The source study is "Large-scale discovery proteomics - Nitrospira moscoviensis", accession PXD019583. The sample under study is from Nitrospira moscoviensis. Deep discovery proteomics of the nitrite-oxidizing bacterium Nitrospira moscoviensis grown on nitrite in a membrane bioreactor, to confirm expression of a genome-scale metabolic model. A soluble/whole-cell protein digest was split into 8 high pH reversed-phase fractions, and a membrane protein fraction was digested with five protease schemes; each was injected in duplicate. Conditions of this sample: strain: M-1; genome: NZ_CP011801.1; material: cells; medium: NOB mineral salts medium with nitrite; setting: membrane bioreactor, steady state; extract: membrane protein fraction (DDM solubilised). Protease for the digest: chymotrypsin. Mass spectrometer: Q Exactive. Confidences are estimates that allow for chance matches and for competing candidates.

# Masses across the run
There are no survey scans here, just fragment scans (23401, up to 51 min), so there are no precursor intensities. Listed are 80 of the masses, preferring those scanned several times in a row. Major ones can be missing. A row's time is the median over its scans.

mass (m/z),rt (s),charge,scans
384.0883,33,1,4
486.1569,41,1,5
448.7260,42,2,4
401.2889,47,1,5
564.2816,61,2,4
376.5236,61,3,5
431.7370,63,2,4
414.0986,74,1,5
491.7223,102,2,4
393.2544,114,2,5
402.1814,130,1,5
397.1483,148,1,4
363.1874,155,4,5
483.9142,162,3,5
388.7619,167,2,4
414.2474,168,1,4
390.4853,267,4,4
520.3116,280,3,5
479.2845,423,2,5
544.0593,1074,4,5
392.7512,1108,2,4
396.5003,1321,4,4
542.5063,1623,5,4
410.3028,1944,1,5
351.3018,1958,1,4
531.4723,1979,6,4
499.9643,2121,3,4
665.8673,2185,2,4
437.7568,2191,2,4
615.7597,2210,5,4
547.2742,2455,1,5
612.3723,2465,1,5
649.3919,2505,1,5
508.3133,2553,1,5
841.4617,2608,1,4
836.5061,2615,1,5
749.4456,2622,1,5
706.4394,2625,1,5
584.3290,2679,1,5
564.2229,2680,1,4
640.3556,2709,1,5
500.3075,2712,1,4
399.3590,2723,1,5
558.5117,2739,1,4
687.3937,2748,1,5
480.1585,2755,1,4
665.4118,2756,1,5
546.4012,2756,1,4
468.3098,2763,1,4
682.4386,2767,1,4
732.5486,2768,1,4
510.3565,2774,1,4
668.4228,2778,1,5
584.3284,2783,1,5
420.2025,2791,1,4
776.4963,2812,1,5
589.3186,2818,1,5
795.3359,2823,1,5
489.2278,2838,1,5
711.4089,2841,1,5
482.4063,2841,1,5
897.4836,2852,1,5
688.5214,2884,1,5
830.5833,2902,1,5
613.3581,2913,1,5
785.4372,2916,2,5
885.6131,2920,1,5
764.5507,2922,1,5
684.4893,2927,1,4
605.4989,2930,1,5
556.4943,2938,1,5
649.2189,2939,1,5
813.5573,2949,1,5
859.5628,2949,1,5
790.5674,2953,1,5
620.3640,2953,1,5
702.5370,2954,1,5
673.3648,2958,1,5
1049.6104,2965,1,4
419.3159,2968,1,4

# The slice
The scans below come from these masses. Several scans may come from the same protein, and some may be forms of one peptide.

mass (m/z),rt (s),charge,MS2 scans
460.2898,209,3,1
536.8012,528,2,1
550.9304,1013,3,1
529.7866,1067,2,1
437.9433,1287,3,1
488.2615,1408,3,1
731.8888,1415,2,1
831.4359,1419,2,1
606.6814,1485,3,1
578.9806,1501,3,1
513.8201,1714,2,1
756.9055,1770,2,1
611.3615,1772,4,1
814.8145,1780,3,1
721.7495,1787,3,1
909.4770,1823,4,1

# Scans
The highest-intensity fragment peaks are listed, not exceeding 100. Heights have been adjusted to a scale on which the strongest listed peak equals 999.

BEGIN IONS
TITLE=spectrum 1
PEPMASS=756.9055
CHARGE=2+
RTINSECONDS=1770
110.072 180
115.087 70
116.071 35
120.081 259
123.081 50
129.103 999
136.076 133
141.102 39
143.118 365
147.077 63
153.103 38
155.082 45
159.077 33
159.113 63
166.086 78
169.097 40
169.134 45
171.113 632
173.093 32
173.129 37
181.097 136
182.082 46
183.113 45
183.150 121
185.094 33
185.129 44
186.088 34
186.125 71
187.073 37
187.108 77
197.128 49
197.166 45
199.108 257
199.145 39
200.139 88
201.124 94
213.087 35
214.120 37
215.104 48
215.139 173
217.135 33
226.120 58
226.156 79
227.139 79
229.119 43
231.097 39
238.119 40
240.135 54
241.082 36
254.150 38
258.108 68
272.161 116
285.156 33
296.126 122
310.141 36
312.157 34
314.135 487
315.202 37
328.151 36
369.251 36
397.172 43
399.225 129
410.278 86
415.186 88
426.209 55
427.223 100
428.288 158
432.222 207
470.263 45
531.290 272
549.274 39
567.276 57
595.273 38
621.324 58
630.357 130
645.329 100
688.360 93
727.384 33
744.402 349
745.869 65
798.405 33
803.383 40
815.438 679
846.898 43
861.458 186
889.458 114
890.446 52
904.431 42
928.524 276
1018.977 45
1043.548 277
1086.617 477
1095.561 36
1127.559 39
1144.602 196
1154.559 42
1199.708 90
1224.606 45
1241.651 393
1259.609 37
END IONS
Best candidate: GLTPTDIANVVREQ
Probability: 99%
Protein: Multidrug efflux system protein (NITMOv2_0025, A0A0K2G6J6)
Peak identities:
m/z 143.118: a2
m/z 147.077: y1
m/z 153.103: b2-H2O
m/z 171.113: b2
m/z 254.150: b3-H2O
m/z 258.108: y2-H2O
m/z 272.161: b3
m/z 285.156: int. ANV
m/z 296.126: int. PTD-H2O
m/z 314.135: int. PTD
m/z 415.186: int. TPTD
m/z 427.223: int. PTDI
m/z 432.222: y3
m/z 470.263: b5
m/z 531.290: y4
m/z 567.276: b6-H2O
m/z 621.324: y11(2+)
m/z 630.357: y5
m/z 744.402: y6
m/z 798.405: y7-NH3
m/z 815.438: y7
m/z 928.524: y8
m/z 1043.548: y9
m/z 1144.602: y10
m/z 1241.651: y11

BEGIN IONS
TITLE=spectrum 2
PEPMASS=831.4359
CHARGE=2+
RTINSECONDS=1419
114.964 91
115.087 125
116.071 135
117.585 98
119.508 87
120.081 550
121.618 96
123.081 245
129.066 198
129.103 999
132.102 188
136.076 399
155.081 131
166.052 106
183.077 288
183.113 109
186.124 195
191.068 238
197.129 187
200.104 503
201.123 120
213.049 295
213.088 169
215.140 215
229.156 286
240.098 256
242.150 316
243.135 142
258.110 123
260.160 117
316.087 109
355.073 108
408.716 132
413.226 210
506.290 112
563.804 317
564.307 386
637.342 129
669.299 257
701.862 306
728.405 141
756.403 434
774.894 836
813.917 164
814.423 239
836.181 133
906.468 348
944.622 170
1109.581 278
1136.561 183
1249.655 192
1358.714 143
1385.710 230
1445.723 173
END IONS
Best candidate: AQGRLTEVRDFEQL
Probability: 99%
Protein: Multidrug efflux system protein (NITMOv2_0025, A0A0K2G6J6)
Peak identities:
m/z 120.081: Imm-F
m/z 132.102: y1
m/z 183.077: b2-NH3
m/z 200.104: b2
m/z 240.098: b3-NH3
m/z 242.150: y2-H2O
m/z 243.135: y2-NH3
m/z 260.160: y2
m/z 413.226: b4
m/z 506.290: b9(2+)
m/z 563.804: b10(2+)
m/z 564.307: b10(2+) isotope
m/z 637.342: b11(2+)
m/z 701.862: b12(2+)
m/z 728.405: a7
m/z 756.403: b7
m/z 906.468: y7
m/z 1109.581: b10-NH3
m/z 1136.561: y9
m/z 1249.655: y10
m/z 1445.723: y12-NH3

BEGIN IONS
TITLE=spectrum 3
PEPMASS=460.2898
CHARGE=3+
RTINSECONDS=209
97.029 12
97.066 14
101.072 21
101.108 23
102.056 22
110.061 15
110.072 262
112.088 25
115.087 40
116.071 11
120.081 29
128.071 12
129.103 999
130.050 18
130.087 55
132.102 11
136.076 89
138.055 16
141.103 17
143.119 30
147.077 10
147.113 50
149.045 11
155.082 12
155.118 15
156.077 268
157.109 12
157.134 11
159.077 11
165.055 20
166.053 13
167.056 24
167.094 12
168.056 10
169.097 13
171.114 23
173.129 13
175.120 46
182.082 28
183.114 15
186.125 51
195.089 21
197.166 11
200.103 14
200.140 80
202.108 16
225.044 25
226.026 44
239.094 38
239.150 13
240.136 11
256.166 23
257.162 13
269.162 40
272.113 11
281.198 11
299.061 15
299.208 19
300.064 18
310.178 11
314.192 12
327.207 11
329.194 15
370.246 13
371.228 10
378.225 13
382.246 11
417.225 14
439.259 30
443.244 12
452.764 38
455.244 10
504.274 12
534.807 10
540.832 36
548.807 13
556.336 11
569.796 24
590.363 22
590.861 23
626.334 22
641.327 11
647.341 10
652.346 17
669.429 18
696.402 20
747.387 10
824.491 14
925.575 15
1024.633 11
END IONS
Best candidate: AKVAGKKGEKIIH
Probability: 99%
Protein: Proteasome-associated ATPase (arc, A0A0K2GG68)
Peak identities:
m/z 101.108: Imm-K
m/z 102.056: Imm-E
m/z 110.072: Imm-H
m/z 141.103: b3-H2O(2+)
m/z 156.077: y1
m/z 183.114: b2-NH3
m/z 200.140: b2
m/z 257.162: int. AGK
m/z 269.162: y2
m/z 281.198: b3-H2O
m/z 299.208: b3
m/z 370.246: b4
m/z 371.228: int. EKI
m/z 382.246: y3
m/z 540.832: y10(2+)
m/z 590.363: y11(2+)
m/z 590.861: y11(2+) isotope
m/z 696.402: y6
m/z 824.491: y7

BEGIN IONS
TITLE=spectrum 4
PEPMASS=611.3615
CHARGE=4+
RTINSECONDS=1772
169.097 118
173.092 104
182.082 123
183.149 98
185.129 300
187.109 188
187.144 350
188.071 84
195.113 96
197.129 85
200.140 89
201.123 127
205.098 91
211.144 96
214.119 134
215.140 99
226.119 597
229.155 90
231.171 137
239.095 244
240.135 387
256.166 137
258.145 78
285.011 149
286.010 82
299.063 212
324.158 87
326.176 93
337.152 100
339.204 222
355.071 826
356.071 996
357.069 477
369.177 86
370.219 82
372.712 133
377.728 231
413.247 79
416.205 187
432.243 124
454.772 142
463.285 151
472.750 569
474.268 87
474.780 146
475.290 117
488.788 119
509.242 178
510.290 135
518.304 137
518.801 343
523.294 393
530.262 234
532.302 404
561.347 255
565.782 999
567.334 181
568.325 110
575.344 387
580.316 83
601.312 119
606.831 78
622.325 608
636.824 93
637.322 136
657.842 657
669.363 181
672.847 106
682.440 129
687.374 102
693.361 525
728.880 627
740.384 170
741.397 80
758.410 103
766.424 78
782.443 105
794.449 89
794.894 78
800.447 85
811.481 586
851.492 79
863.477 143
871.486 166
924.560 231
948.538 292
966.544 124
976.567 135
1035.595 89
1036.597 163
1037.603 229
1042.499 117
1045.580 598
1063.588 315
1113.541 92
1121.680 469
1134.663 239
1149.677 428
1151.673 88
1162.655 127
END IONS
Best candidate: NRVKLAEPQLPPEVVRQGISVL
Probability: 90%
Protein: Multidrug efflux system protein (NITMOv2_0025, A0A0K2G6J6)
Peak identities:
m/z 231.171: y2
m/z 370.219: b3
m/z 454.772: b8(2+)
m/z 510.290: b9-NH3(2+)
m/z 518.801: b9(2+)
m/z 575.344: b10(2+)
m/z 682.440: b6
m/z 794.449: b7-NH3
m/z 811.481: b7
m/z 1036.597: b9
m/z 1121.680: a10
m/z 1149.677: b10

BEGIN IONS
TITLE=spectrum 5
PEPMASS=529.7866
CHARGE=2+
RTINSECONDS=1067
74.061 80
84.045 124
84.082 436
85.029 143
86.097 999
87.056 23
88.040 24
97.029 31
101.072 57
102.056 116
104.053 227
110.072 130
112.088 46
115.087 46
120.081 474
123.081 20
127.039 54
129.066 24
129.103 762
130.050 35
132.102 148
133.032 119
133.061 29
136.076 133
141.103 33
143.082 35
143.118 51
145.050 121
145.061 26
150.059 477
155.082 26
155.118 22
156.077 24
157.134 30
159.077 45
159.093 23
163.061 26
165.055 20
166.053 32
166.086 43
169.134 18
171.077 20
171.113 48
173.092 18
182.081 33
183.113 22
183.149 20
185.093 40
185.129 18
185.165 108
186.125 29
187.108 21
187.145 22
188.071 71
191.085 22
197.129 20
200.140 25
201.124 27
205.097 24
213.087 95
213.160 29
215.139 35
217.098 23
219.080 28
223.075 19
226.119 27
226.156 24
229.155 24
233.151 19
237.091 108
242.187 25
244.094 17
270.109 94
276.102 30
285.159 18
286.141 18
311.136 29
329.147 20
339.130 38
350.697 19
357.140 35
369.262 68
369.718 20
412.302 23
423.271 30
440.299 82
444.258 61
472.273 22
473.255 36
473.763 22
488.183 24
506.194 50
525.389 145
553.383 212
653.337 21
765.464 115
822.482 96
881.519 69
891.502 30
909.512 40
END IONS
Best candidate: IVRALPDGSM
Probability: 99%
Protein: Multidrug efflux system protein (NITMOv2_0025, A0A0K2G6J6)
Peak identities:
m/z 86.097: Imm-L/I
m/z 88.040: Imm-D
m/z 104.053: Imm-M
m/z 112.088: Imm-R-NH3
m/z 150.059: y1
m/z 185.165: a2
m/z 213.160: b2
m/z 219.080: y2-H2O
m/z 237.091: y2
m/z 270.109: int. PDG
m/z 276.102: y3-H2O
m/z 357.140: int. PDGS
m/z 369.262: b3
m/z 412.302: a4
m/z 423.271: b4-NH3
m/z 440.299: b4
m/z 488.183: y5-H2O
m/z 506.194: y5
m/z 525.389: a5
m/z 553.383: b5
m/z 765.464: b7
m/z 822.482: b8
m/z 881.519: a9
m/z 891.502: b9-H2O
m/z 909.512: b9

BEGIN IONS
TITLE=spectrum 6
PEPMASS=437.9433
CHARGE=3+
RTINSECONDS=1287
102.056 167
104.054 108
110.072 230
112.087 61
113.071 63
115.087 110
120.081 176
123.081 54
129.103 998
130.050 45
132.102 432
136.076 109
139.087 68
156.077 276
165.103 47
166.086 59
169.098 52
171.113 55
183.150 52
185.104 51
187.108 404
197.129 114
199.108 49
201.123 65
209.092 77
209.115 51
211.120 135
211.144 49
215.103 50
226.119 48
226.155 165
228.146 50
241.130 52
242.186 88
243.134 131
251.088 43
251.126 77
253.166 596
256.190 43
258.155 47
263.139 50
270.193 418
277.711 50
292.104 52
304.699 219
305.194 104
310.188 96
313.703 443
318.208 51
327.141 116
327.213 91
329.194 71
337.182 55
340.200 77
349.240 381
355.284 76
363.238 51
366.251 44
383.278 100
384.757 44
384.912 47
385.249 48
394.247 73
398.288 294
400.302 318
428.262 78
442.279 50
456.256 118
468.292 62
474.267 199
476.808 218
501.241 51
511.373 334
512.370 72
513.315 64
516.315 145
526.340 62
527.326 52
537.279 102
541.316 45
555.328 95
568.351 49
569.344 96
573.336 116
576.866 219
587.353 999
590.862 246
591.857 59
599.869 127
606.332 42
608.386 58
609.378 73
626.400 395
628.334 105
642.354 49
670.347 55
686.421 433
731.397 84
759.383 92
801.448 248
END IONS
Best candidate: IRLKDVARVEL
Probability: 99%
Protein: Multidrug efflux system protein (NITMOv2_0025, A0A0K2G6J6)
Peak identities:
m/z 102.056: Imm-E
m/z 112.087: Imm-R-NH3
m/z 132.102: y1
m/z 171.113: int. VA
m/z 187.108: int. DV-CO
m/z 215.103: int. DV
m/z 228.146: int. AR
m/z 242.186: int. LK
m/z 243.134: y2-H2O
m/z 253.166: b2-NH3
m/z 256.190: b4(2+)
m/z 270.193: b2
m/z 304.699: b5-H2O(2+)
m/z 305.194: b5-NH3(2+)
m/z 313.703: b5(2+)
m/z 327.213: int. VAR
m/z 355.284: a3
m/z 363.238: b6(2+)
m/z 366.251: b3-NH3
m/z 383.278: b3
m/z 398.288: int. RLK
m/z 456.256: int. ARVE
m/z 468.292: b8-NH3(2+)
m/z 476.808: b8(2+)
m/z 511.373: b4
m/z 513.315: int. RLKD
m/z 516.315: y4
m/z 526.340: b9(2+)
m/z 569.344: y5-H2O
m/z 587.353: y5
m/z 590.862: b10(2+)
m/z 599.869: y10(2+)
m/z 608.386: b5-H2O
m/z 609.378: b5-NH3
m/z 626.400: b5
m/z 686.421: y6
m/z 801.448: y7

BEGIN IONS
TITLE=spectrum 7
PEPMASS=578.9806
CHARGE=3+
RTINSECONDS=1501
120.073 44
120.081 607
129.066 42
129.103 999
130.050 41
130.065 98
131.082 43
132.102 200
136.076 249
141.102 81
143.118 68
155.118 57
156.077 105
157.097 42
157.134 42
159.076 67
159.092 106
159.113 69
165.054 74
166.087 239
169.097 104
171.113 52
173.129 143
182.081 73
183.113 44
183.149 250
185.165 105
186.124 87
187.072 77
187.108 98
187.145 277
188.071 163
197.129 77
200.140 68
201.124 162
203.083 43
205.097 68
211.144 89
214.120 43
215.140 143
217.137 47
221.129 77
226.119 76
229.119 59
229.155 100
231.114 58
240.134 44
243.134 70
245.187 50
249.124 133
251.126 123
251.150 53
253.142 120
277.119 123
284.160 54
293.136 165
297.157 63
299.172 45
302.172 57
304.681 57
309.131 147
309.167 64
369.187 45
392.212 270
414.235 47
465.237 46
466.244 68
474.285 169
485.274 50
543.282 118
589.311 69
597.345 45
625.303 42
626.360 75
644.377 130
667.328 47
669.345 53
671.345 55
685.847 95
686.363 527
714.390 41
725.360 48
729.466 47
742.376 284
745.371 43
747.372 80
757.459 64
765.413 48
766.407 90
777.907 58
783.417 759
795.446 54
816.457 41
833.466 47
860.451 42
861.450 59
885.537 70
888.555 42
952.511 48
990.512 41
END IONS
Best candidate: ADKVEQAPLPPDRLW
Probability: 99%
Protein: Uncharacterized protein (NITMOv2_1019, A0A0K2G909)
Peak identities:
m/z 159.076: a2
m/z 159.092: Imm-W
m/z 187.072: b2
m/z 205.097: y1
m/z 297.157: b3-H2O
m/z 369.187: int. PDR
m/z 392.212: y6(2+)
m/z 414.235: b4
m/z 466.244: int. PPDR
m/z 474.285: y3
m/z 485.274: int. KVEQ
m/z 543.282: b5
m/z 589.311: y4
m/z 686.363: y5
m/z 742.376: b7
m/z 765.413: y6-H2O
m/z 783.417: y6
m/z 952.511: b9

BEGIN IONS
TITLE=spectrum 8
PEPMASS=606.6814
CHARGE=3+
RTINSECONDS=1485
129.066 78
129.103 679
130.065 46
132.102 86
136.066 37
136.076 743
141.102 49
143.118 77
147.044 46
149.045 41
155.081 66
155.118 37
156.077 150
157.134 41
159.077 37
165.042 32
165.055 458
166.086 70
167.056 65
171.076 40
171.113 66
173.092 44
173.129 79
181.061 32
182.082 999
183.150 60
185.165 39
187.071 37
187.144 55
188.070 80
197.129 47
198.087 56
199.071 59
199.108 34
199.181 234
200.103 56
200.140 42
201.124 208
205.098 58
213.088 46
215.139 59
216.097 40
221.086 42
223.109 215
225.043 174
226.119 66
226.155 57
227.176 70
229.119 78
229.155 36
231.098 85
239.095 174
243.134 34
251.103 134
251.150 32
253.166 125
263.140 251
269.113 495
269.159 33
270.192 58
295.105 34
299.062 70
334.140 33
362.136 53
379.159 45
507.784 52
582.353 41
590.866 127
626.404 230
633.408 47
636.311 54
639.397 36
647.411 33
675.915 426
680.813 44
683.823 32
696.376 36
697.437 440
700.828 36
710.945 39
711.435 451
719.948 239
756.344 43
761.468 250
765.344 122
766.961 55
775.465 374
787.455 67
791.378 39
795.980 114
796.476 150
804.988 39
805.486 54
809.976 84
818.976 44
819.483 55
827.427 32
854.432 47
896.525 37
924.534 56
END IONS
Against scan 6, this peptide measures about 506.21 Da heavier. The peaks in common include scan 6's b2, b5 and b10(2+).
Best candidate: IRLKDVARVELGAQSY
Probability: 99%
Protein: Multidrug efflux system protein (NITMOv2_0025, A0A0K2G6J6)
Peak identities:
m/z 136.076: Imm-Y
m/z 182.082: y1
m/z 251.103: y2-H2O
m/z 253.166: b2-NH3
m/z 269.113: y2
m/z 270.192: b2
m/z 379.159: y3-H2O
m/z 582.353: b10-NH3(2+)
m/z 590.866: b10(2+)
m/z 626.404: b5
m/z 647.411: b11(2+)
m/z 675.915: b12(2+)
m/z 711.435: b13(2+)
m/z 766.961: b14-NH3(2+)
m/z 775.465: b14(2+)
m/z 809.976: b15-H2O(2+)
m/z 818.976: b15(2+)
m/z 819.483: b15(2+) isotope

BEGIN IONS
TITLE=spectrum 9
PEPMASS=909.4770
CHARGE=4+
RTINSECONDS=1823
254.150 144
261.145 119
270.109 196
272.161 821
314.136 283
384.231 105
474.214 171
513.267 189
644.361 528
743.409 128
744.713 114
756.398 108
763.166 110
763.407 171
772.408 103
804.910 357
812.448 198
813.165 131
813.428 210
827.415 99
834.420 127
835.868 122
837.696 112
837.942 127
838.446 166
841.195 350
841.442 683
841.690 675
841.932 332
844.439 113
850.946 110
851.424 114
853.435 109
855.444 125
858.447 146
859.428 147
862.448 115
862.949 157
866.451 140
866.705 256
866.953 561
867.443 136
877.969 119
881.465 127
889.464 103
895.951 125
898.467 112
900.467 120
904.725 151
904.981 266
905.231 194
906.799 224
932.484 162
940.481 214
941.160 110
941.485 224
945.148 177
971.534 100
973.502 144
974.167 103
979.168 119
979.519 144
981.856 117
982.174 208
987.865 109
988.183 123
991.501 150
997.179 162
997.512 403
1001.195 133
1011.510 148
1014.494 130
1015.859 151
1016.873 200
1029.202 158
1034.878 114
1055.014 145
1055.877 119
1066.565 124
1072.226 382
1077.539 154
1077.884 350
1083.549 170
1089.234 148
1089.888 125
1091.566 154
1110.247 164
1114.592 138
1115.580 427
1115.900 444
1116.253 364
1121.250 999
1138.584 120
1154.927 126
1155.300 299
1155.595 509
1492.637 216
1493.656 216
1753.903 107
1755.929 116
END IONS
Best candidate: GLTPTDIANVVREQNRDFPAGQVGREPAPKGTEL at M+2
Probability: 70%
Runners-up: GLTPTDIANVVREQNRDFPAGQ[+0.9840]VGREPAPKGTEL at M+1 [5%]; GLTPTDIANVVREQN[+0.9840]RDFPAGQVGREPAPKGTEL at M+1 [5%]; GLTPTDIAN[+0.9840]VVREQNRDFPAGQVGREPAPKGTEL at M+1 [5%]
The extra dalton could be deamidation or an isotope peak.
Protein: Multidrug efflux system protein (NITMOv2_0025, A0A0K2G6J6)
Peak identities for the leading candidate:
m/z 254.150: b3-H2O
m/z 261.145: y2
m/z 272.161: b3
m/z 314.136: int. PTD
m/z 513.267: int. PKGTE
m/z 644.361: y6
m/z 756.398: y21(3+)
m/z 804.910: b15(2+)
m/z 812.448: y8
m/z 851.424: y23(3+)
m/z 866.451: y32(4+)
m/z 866.705: y32(4+) isotope
m/z 866.953: y32(4+) 2nd isotope
m/z 904.725: p-NH3(4+)
m/z 904.981: p-NH3(4+) isotope
m/z 905.231: p-NH3(4+) 2nd isotope
m/z 940.481: b17(2+)
m/z 941.160: b26(3+)
m/z 941.485: y9
m/z 973.502: b27(3+)
m/z 979.168: y27(3+)
m/z 997.179: b28(3+)
m/z 997.512: b28(3+) isotope
m/z 1016.873: y28(3+)
m/z 1072.226: b30(3+)
m/z 1121.250: y31(3+)
m/z 1154.927: y32(3+)
m/z 1753.903: y17

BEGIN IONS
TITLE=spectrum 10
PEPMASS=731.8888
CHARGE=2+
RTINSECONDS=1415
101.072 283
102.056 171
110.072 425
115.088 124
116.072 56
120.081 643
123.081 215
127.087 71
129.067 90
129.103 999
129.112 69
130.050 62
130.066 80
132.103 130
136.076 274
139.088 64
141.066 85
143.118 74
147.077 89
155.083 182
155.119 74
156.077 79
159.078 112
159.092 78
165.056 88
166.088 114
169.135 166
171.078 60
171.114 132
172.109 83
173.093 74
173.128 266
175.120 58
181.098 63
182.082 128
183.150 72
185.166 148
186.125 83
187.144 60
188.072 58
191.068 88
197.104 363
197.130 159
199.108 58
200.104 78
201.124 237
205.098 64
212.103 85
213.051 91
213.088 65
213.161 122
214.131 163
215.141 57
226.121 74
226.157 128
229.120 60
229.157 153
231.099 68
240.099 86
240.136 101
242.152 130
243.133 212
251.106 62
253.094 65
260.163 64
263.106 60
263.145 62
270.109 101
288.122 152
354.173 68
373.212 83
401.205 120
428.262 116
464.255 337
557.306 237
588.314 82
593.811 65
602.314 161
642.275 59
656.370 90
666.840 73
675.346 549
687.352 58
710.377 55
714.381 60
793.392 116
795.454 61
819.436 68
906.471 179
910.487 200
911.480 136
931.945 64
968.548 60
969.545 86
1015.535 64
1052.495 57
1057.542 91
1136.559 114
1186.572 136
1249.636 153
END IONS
Relative to scan 2, this peptide measures about 199.09 Da lighter. Shared peaks include that scan's y1, y2, y7, y9 and y10. Shifted by that mass, divided by the ion's charge: scan 2's b4 to 214.131 (b2 here), b7 to 557.306 (b5 here), b10(2+) to 464.255 (b8(2+) here), b12(2+) to 602.314 (b10(2+) here).
Best candidate: GRLTEVRDFEQL
Probability: 99%
Protein: Multidrug efflux system protein (NITMOv2_0025, A0A0K2G6J6)
Peak identities:
m/z 101.072: Imm-Q
m/z 102.056: Imm-E
m/z 120.081: Imm-F
m/z 132.103: y1
m/z 197.104: b2-NH3
m/z 214.131: b2
m/z 242.152: y2-H2O
m/z 243.133: y2-NH3
m/z 260.163: y2
m/z 428.262: b4
m/z 464.255: b8(2+)
m/z 557.306: b5
m/z 602.314: b10(2+)
m/z 656.370: b6
m/z 795.454: b7-NH3
m/z 906.471: y7
m/z 910.487: b8-NH3
m/z 1057.542: b9-NH3
m/z 1136.559: y9
m/z 1186.572: b10-NH3
m/z 1249.636: y10

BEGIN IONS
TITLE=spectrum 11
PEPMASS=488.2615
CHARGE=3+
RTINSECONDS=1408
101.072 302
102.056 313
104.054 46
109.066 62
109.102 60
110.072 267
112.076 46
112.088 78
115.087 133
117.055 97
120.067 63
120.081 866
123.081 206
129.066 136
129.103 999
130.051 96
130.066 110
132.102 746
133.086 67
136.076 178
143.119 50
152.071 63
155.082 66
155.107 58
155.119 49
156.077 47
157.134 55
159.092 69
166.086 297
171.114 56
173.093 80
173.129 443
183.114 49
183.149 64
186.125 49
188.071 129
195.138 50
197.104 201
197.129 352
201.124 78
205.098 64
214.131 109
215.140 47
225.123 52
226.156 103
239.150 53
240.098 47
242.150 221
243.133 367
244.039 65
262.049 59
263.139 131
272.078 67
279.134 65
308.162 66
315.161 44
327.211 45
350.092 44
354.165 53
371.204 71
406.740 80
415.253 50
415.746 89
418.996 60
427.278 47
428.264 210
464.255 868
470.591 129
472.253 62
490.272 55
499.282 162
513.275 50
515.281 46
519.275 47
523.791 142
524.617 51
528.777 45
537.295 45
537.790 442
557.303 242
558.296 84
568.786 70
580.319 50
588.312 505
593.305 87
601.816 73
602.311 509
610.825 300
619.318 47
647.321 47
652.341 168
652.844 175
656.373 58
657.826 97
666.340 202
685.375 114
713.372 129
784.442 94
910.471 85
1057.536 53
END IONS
The same neutral mass as scan 10, in a different charge state and at about the same time. Recurring here: that scan's b2, b4, b5, b6, b8(2+), b10(2+) and y1.
Best candidate: GRLTEVRDFEQL
Probability: 99%
Protein: Multidrug efflux system protein (NITMOv2_0025, A0A0K2G6J6)
Peak identities:
m/z 101.072: Imm-Q
m/z 102.056: Imm-E
m/z 112.088: Imm-R-NH3
m/z 120.081: Imm-F
m/z 132.102: y1
m/z 155.107: b3-H2O(2+)
m/z 197.104: b2-NH3
m/z 214.131: b2
m/z 242.150: y2-H2O
m/z 243.133: y2-NH3
m/z 327.211: b3
m/z 371.204: int. VRD
m/z 406.740: b7(2+)
m/z 428.264: b4
m/z 464.255: b8(2+)
m/z 537.790: b9(2+)
m/z 557.303: b5
m/z 568.786: y9(2+)
m/z 593.305: b10-H2O(2+)
m/z 602.311: b10(2+)
m/z 656.373: b6
m/z 657.826: b11-NH3(2+)
m/z 666.340: b11(2+)
m/z 910.471: b8-NH3
m/z 1057.536: b9-NH3

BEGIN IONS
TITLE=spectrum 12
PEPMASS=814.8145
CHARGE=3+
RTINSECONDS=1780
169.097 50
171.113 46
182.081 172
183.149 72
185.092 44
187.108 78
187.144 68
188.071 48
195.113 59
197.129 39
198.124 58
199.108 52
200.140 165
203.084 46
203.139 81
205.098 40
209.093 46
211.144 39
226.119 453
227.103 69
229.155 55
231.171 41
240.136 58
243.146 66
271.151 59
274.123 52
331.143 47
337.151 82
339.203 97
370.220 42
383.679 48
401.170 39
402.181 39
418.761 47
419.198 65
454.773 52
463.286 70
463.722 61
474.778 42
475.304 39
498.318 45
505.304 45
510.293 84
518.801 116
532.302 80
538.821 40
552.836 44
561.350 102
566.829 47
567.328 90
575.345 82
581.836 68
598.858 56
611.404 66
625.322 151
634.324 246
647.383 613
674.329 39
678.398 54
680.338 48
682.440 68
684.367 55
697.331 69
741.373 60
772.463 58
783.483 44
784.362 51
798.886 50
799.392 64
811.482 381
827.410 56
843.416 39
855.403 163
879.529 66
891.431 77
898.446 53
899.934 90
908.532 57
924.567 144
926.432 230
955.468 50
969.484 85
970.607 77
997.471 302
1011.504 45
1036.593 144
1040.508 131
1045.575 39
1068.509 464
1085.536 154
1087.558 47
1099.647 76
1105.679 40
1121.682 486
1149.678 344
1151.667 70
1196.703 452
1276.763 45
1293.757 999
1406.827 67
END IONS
The same neutral mass as scan 4, in a different charge state and at about the same time. Recurring here: that scan's b6, b7, b8(2+), b9, b9(2+), b10, b10(2+) and y2.
Best candidate: NRVKLAEPQLPPEVVRQGISVL
Probability: 99%
Protein: Multidrug efflux system protein (NITMOv2_0025, A0A0K2G6J6)
Peak identities:
m/z 231.171: y2
m/z 271.151: b2
m/z 339.203: int. PQL
m/z 370.220: b3
m/z 454.773: b8(2+)
m/z 498.318: b4
m/z 510.293: b9-NH3(2+)
m/z 518.801: b9(2+)
m/z 566.829: b10-NH3(2+)
m/z 575.345: b10(2+)
m/z 598.858: y11(2+)
m/z 611.404: b5
m/z 647.383: y12(2+)
m/z 678.398: int. PPEVVR
m/z 682.440: b6
m/z 772.463: y7
m/z 783.483: a7
m/z 811.482: b7
m/z 908.532: b8
m/z 970.607: y9
m/z 1036.593: b9
m/z 1099.647: y10
m/z 1121.682: a10
m/z 1149.678: b10
m/z 1196.703: y11
m/z 1293.757: y12
m/z 1406.827: y13

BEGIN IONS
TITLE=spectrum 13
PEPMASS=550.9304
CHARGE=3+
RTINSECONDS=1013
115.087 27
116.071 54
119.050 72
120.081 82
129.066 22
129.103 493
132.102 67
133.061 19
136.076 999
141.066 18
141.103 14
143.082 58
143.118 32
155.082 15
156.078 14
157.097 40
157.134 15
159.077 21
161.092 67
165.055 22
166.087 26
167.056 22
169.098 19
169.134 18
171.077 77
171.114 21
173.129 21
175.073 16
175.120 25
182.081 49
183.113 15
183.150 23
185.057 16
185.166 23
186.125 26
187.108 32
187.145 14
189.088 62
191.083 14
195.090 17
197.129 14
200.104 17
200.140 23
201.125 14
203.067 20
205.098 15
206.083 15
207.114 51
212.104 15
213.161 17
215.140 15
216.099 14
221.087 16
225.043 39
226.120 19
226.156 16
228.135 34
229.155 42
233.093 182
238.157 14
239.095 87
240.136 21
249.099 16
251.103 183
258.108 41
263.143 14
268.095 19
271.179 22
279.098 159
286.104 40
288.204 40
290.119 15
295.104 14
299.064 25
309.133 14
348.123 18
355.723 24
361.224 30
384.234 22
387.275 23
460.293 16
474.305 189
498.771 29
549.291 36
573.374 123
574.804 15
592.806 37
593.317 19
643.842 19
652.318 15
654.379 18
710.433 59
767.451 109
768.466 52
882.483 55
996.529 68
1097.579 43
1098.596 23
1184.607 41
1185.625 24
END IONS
Best candidate: YDSTSTNDGHVSVRL
Probability: 99%
Protein: Multidrug efflux system protein (NITMOv2_0025, A0A0K2G6J6)
Peak identities:
m/z 132.102: y1
m/z 136.076: Imm-Y
m/z 161.092: int. ST-CO
m/z 169.098: int. VS-H2O
m/z 171.077: int. ST-H2O
m/z 175.073: int. DS-CO
m/z 185.057: int. DS-H2O
m/z 187.108: int. VS
m/z 189.088: int. ST
m/z 195.090: int. GH
m/z 203.067: int. DS
m/z 216.099: int. TN
m/z 251.103: a2
m/z 271.179: y2-NH3
m/z 279.098: b2
m/z 288.204: y2
m/z 348.123: b3-H2O
m/z 355.723: y6(2+)
m/z 384.234: y7(2+)
m/z 387.275: y3
m/z 474.305: y4
m/z 498.771: y9(2+)
m/z 549.291: y10(2+)
m/z 573.374: y5
m/z 592.806: y11(2+)
m/z 710.433: y6
m/z 767.451: y7
m/z 882.483: y8
m/z 996.529: y9
m/z 1097.579: y10
m/z 1184.607: y11

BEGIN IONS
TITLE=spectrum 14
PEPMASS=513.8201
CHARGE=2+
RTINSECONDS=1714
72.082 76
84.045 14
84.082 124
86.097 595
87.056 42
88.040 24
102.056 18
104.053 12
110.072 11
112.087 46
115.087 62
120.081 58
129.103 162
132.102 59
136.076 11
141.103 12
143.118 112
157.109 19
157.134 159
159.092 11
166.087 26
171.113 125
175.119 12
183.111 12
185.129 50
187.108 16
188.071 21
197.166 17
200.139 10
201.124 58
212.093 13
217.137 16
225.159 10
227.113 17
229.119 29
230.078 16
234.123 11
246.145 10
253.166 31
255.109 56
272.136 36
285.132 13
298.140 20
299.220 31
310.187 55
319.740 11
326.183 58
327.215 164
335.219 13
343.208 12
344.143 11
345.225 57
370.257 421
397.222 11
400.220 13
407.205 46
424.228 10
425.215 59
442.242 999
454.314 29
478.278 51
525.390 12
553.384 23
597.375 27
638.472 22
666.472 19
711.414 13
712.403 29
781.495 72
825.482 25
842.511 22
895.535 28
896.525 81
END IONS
Best candidate: ALLRVIDNL
Probability: 99%
Protein: Multidrug efflux system protein (NITMOv2_0025, A0A0K2G6J6)
Peak identities:
m/z 72.082: Imm-V
m/z 86.097: Imm-L/I
m/z 87.056: Imm-N
m/z 88.040: Imm-D
m/z 112.087: Imm-R-NH3
m/z 132.102: y1
m/z 157.134: a2
m/z 185.129: b2
m/z 229.119: y2-NH3
m/z 246.145: y2
m/z 344.143: y3-NH3
m/z 454.314: b4
m/z 525.390: a5
m/z 553.384: b5
m/z 638.472: a6
m/z 666.472: b6
m/z 711.414: y6-H2O
m/z 712.403: y6-NH3
m/z 781.495: b7
m/z 825.482: y7-NH3
m/z 842.511: y7
m/z 895.535: b8

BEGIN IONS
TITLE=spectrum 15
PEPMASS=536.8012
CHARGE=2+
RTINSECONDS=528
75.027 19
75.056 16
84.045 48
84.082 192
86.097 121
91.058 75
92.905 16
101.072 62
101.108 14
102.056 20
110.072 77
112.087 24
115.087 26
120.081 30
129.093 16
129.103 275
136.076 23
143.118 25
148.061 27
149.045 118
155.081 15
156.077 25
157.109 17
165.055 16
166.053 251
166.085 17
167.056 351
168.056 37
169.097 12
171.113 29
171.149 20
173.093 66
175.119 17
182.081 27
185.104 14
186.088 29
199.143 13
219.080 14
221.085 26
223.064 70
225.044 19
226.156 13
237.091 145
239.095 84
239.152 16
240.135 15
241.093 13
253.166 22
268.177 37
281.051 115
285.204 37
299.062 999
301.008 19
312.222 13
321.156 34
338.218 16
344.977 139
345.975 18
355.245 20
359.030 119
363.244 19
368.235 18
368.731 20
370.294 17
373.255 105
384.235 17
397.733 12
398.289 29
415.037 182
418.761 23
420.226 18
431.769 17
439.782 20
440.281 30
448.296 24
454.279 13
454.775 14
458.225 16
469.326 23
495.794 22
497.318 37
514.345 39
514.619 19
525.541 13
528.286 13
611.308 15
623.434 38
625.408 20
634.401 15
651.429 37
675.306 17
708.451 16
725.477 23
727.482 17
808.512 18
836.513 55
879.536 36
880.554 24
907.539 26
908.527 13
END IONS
Best candidate: KRIPGVGQAM[+15.9949]
Probability: 99%
Protein: Multidrug efflux system protein (NITMOv2_0025, A0A0K2G6J6)
Peak identities:
m/z 84.045: Imm-Q-NH3
m/z 84.082: Imm-K-NH3
m/z 86.097: Imm-L/I
m/z 101.072: Imm-Q
m/z 101.108: a1
m/z 102.056: y1-CH4SO
m/z 112.087: Imm-R-NH3
m/z 166.053: y1
m/z 173.093: y2-CH4SO
m/z 219.080: y2-H2O
m/z 237.091: y2
m/z 268.177: b2-NH3
m/z 285.204: b2
m/z 370.294: a3
m/z 398.289: b3
m/z 418.761: b8(2+)
m/z 454.279: b9(2+)
m/z 528.286: p-NH3(2+)
m/z 623.434: a6
m/z 634.401: b6-NH3
m/z 651.429: b6
m/z 675.306: y7
m/z 708.451: b7
m/z 808.512: a8
m/z 836.513: b8
m/z 907.539: b9

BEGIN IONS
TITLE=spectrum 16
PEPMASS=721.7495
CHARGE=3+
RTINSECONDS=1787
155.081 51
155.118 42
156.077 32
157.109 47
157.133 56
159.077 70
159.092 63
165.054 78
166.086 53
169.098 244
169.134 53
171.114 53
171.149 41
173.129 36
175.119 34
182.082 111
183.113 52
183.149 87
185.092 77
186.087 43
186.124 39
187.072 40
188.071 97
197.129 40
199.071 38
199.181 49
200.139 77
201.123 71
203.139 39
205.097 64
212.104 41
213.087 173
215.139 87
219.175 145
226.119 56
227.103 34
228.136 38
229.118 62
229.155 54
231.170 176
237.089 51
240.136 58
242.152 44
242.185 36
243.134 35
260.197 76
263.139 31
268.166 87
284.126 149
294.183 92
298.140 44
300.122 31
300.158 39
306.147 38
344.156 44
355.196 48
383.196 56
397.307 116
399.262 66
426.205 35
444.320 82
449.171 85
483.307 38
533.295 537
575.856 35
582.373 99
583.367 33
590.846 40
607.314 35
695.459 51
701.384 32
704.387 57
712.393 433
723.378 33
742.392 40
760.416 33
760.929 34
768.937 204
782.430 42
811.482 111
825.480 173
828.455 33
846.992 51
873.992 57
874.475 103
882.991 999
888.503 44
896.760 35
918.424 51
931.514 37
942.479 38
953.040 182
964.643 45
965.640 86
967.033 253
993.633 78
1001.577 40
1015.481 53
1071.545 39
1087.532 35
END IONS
Best candidate: RNVIVIGASNRQDLIDPAVL
Probability: 98%
Protein: Proteasome-associated ATPase (arc, A0A0K2GG68)
Peak identities:
m/z 231.170: y2
m/z 242.152: b4(2+)
m/z 268.166: int. PAV
m/z 284.126: int. DPA
m/z 399.262: y4
m/z 483.307: b4
m/z 582.373: b5
m/z 590.846: b11(2+)
m/z 695.459: b6
m/z 712.393: b13(2+)
m/z 760.416: b14-NH3(2+)
m/z 768.937: b14(2+)
m/z 782.430: y15-H2O(2+)
m/z 825.480: b15(2+)
m/z 873.992: b16-H2O(2+)
m/z 874.475: b16-NH3(2+)
m/z 882.991: b16(2+)
m/z 888.503: y17-H2O(2+)
m/z 931.514: b17(2+)
m/z 967.033: b18(2+)

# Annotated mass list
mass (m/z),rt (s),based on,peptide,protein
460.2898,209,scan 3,AKVAGKKGEKIIH,arc
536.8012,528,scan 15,KRIPGVGQAM[+15.9949],Multidrug efflux system protein (A0A0K2G6J6)
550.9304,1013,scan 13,YDSTSTNDGHVSVRL,Multidrug efflux system protein (A0A0K2G6J6)
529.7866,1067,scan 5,IVRALPDGSM,Multidrug efflux system protein (A0A0K2G6J6)
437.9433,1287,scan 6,IRLKDVARVEL,Multidrug efflux system protein (A0A0K2G6J6)
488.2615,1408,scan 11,GRLTEVRDFEQL,Multidrug efflux system protein (A0A0K2G6J6)
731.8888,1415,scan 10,GRLTEVRDFEQL,Multidrug efflux system protein (A0A0K2G6J6)
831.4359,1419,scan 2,AQGRLTEVRDFEQL,Multidrug efflux system protein (A0A0K2G6J6)
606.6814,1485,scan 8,IRLKDVARVELGAQSY,Multidrug efflux system protein (A0A0K2G6J6)
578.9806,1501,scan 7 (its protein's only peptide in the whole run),ADKVEQAPLPPDRLW,Uncharacterized protein (A0A0K2G909) (rests on one peptide)
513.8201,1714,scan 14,ALLRVIDNL,Multidrug efflux system protein (A0A0K2G6J6)
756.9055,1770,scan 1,GLTPTDIANVVREQ,Multidrug efflux system protein (A0A0K2G6J6)
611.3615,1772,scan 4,NRVKLAEPQLPPEVVRQGISVL,Multidrug efflux system protein (A0A0K2G6J6)
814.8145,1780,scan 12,NRVKLAEPQLPPEVVRQGISVL,Multidrug efflux system protein (A0A0K2G6J6)
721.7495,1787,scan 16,RNVIVIGASNRQDLIDPAVL,arc
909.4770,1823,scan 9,GLTPTDIANVVREQNRDFPAGQVGREPAPKGTEL at M+2 (uncertain),Multidrug efflux system protein (A0A0K2G6J6)

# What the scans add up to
- Scans 1, 2, 4, 5, 6, 8, 9, 10, 11, 12, 13, 14 and 15: 11 peptides of Multidrug efflux system protein (NITMOv2_0025, A0A0K2G6J6). These scans cover residues 79-93, 110-131, 159-177, 199-232 and 238-277 of its 1084 residues.
- Scans 3 and 16: 2 peptides of Proteasome-associated ATPase (arc, A0A0K2GG68). These scans cover residues 390-409 and 554-566 of its 589 residues.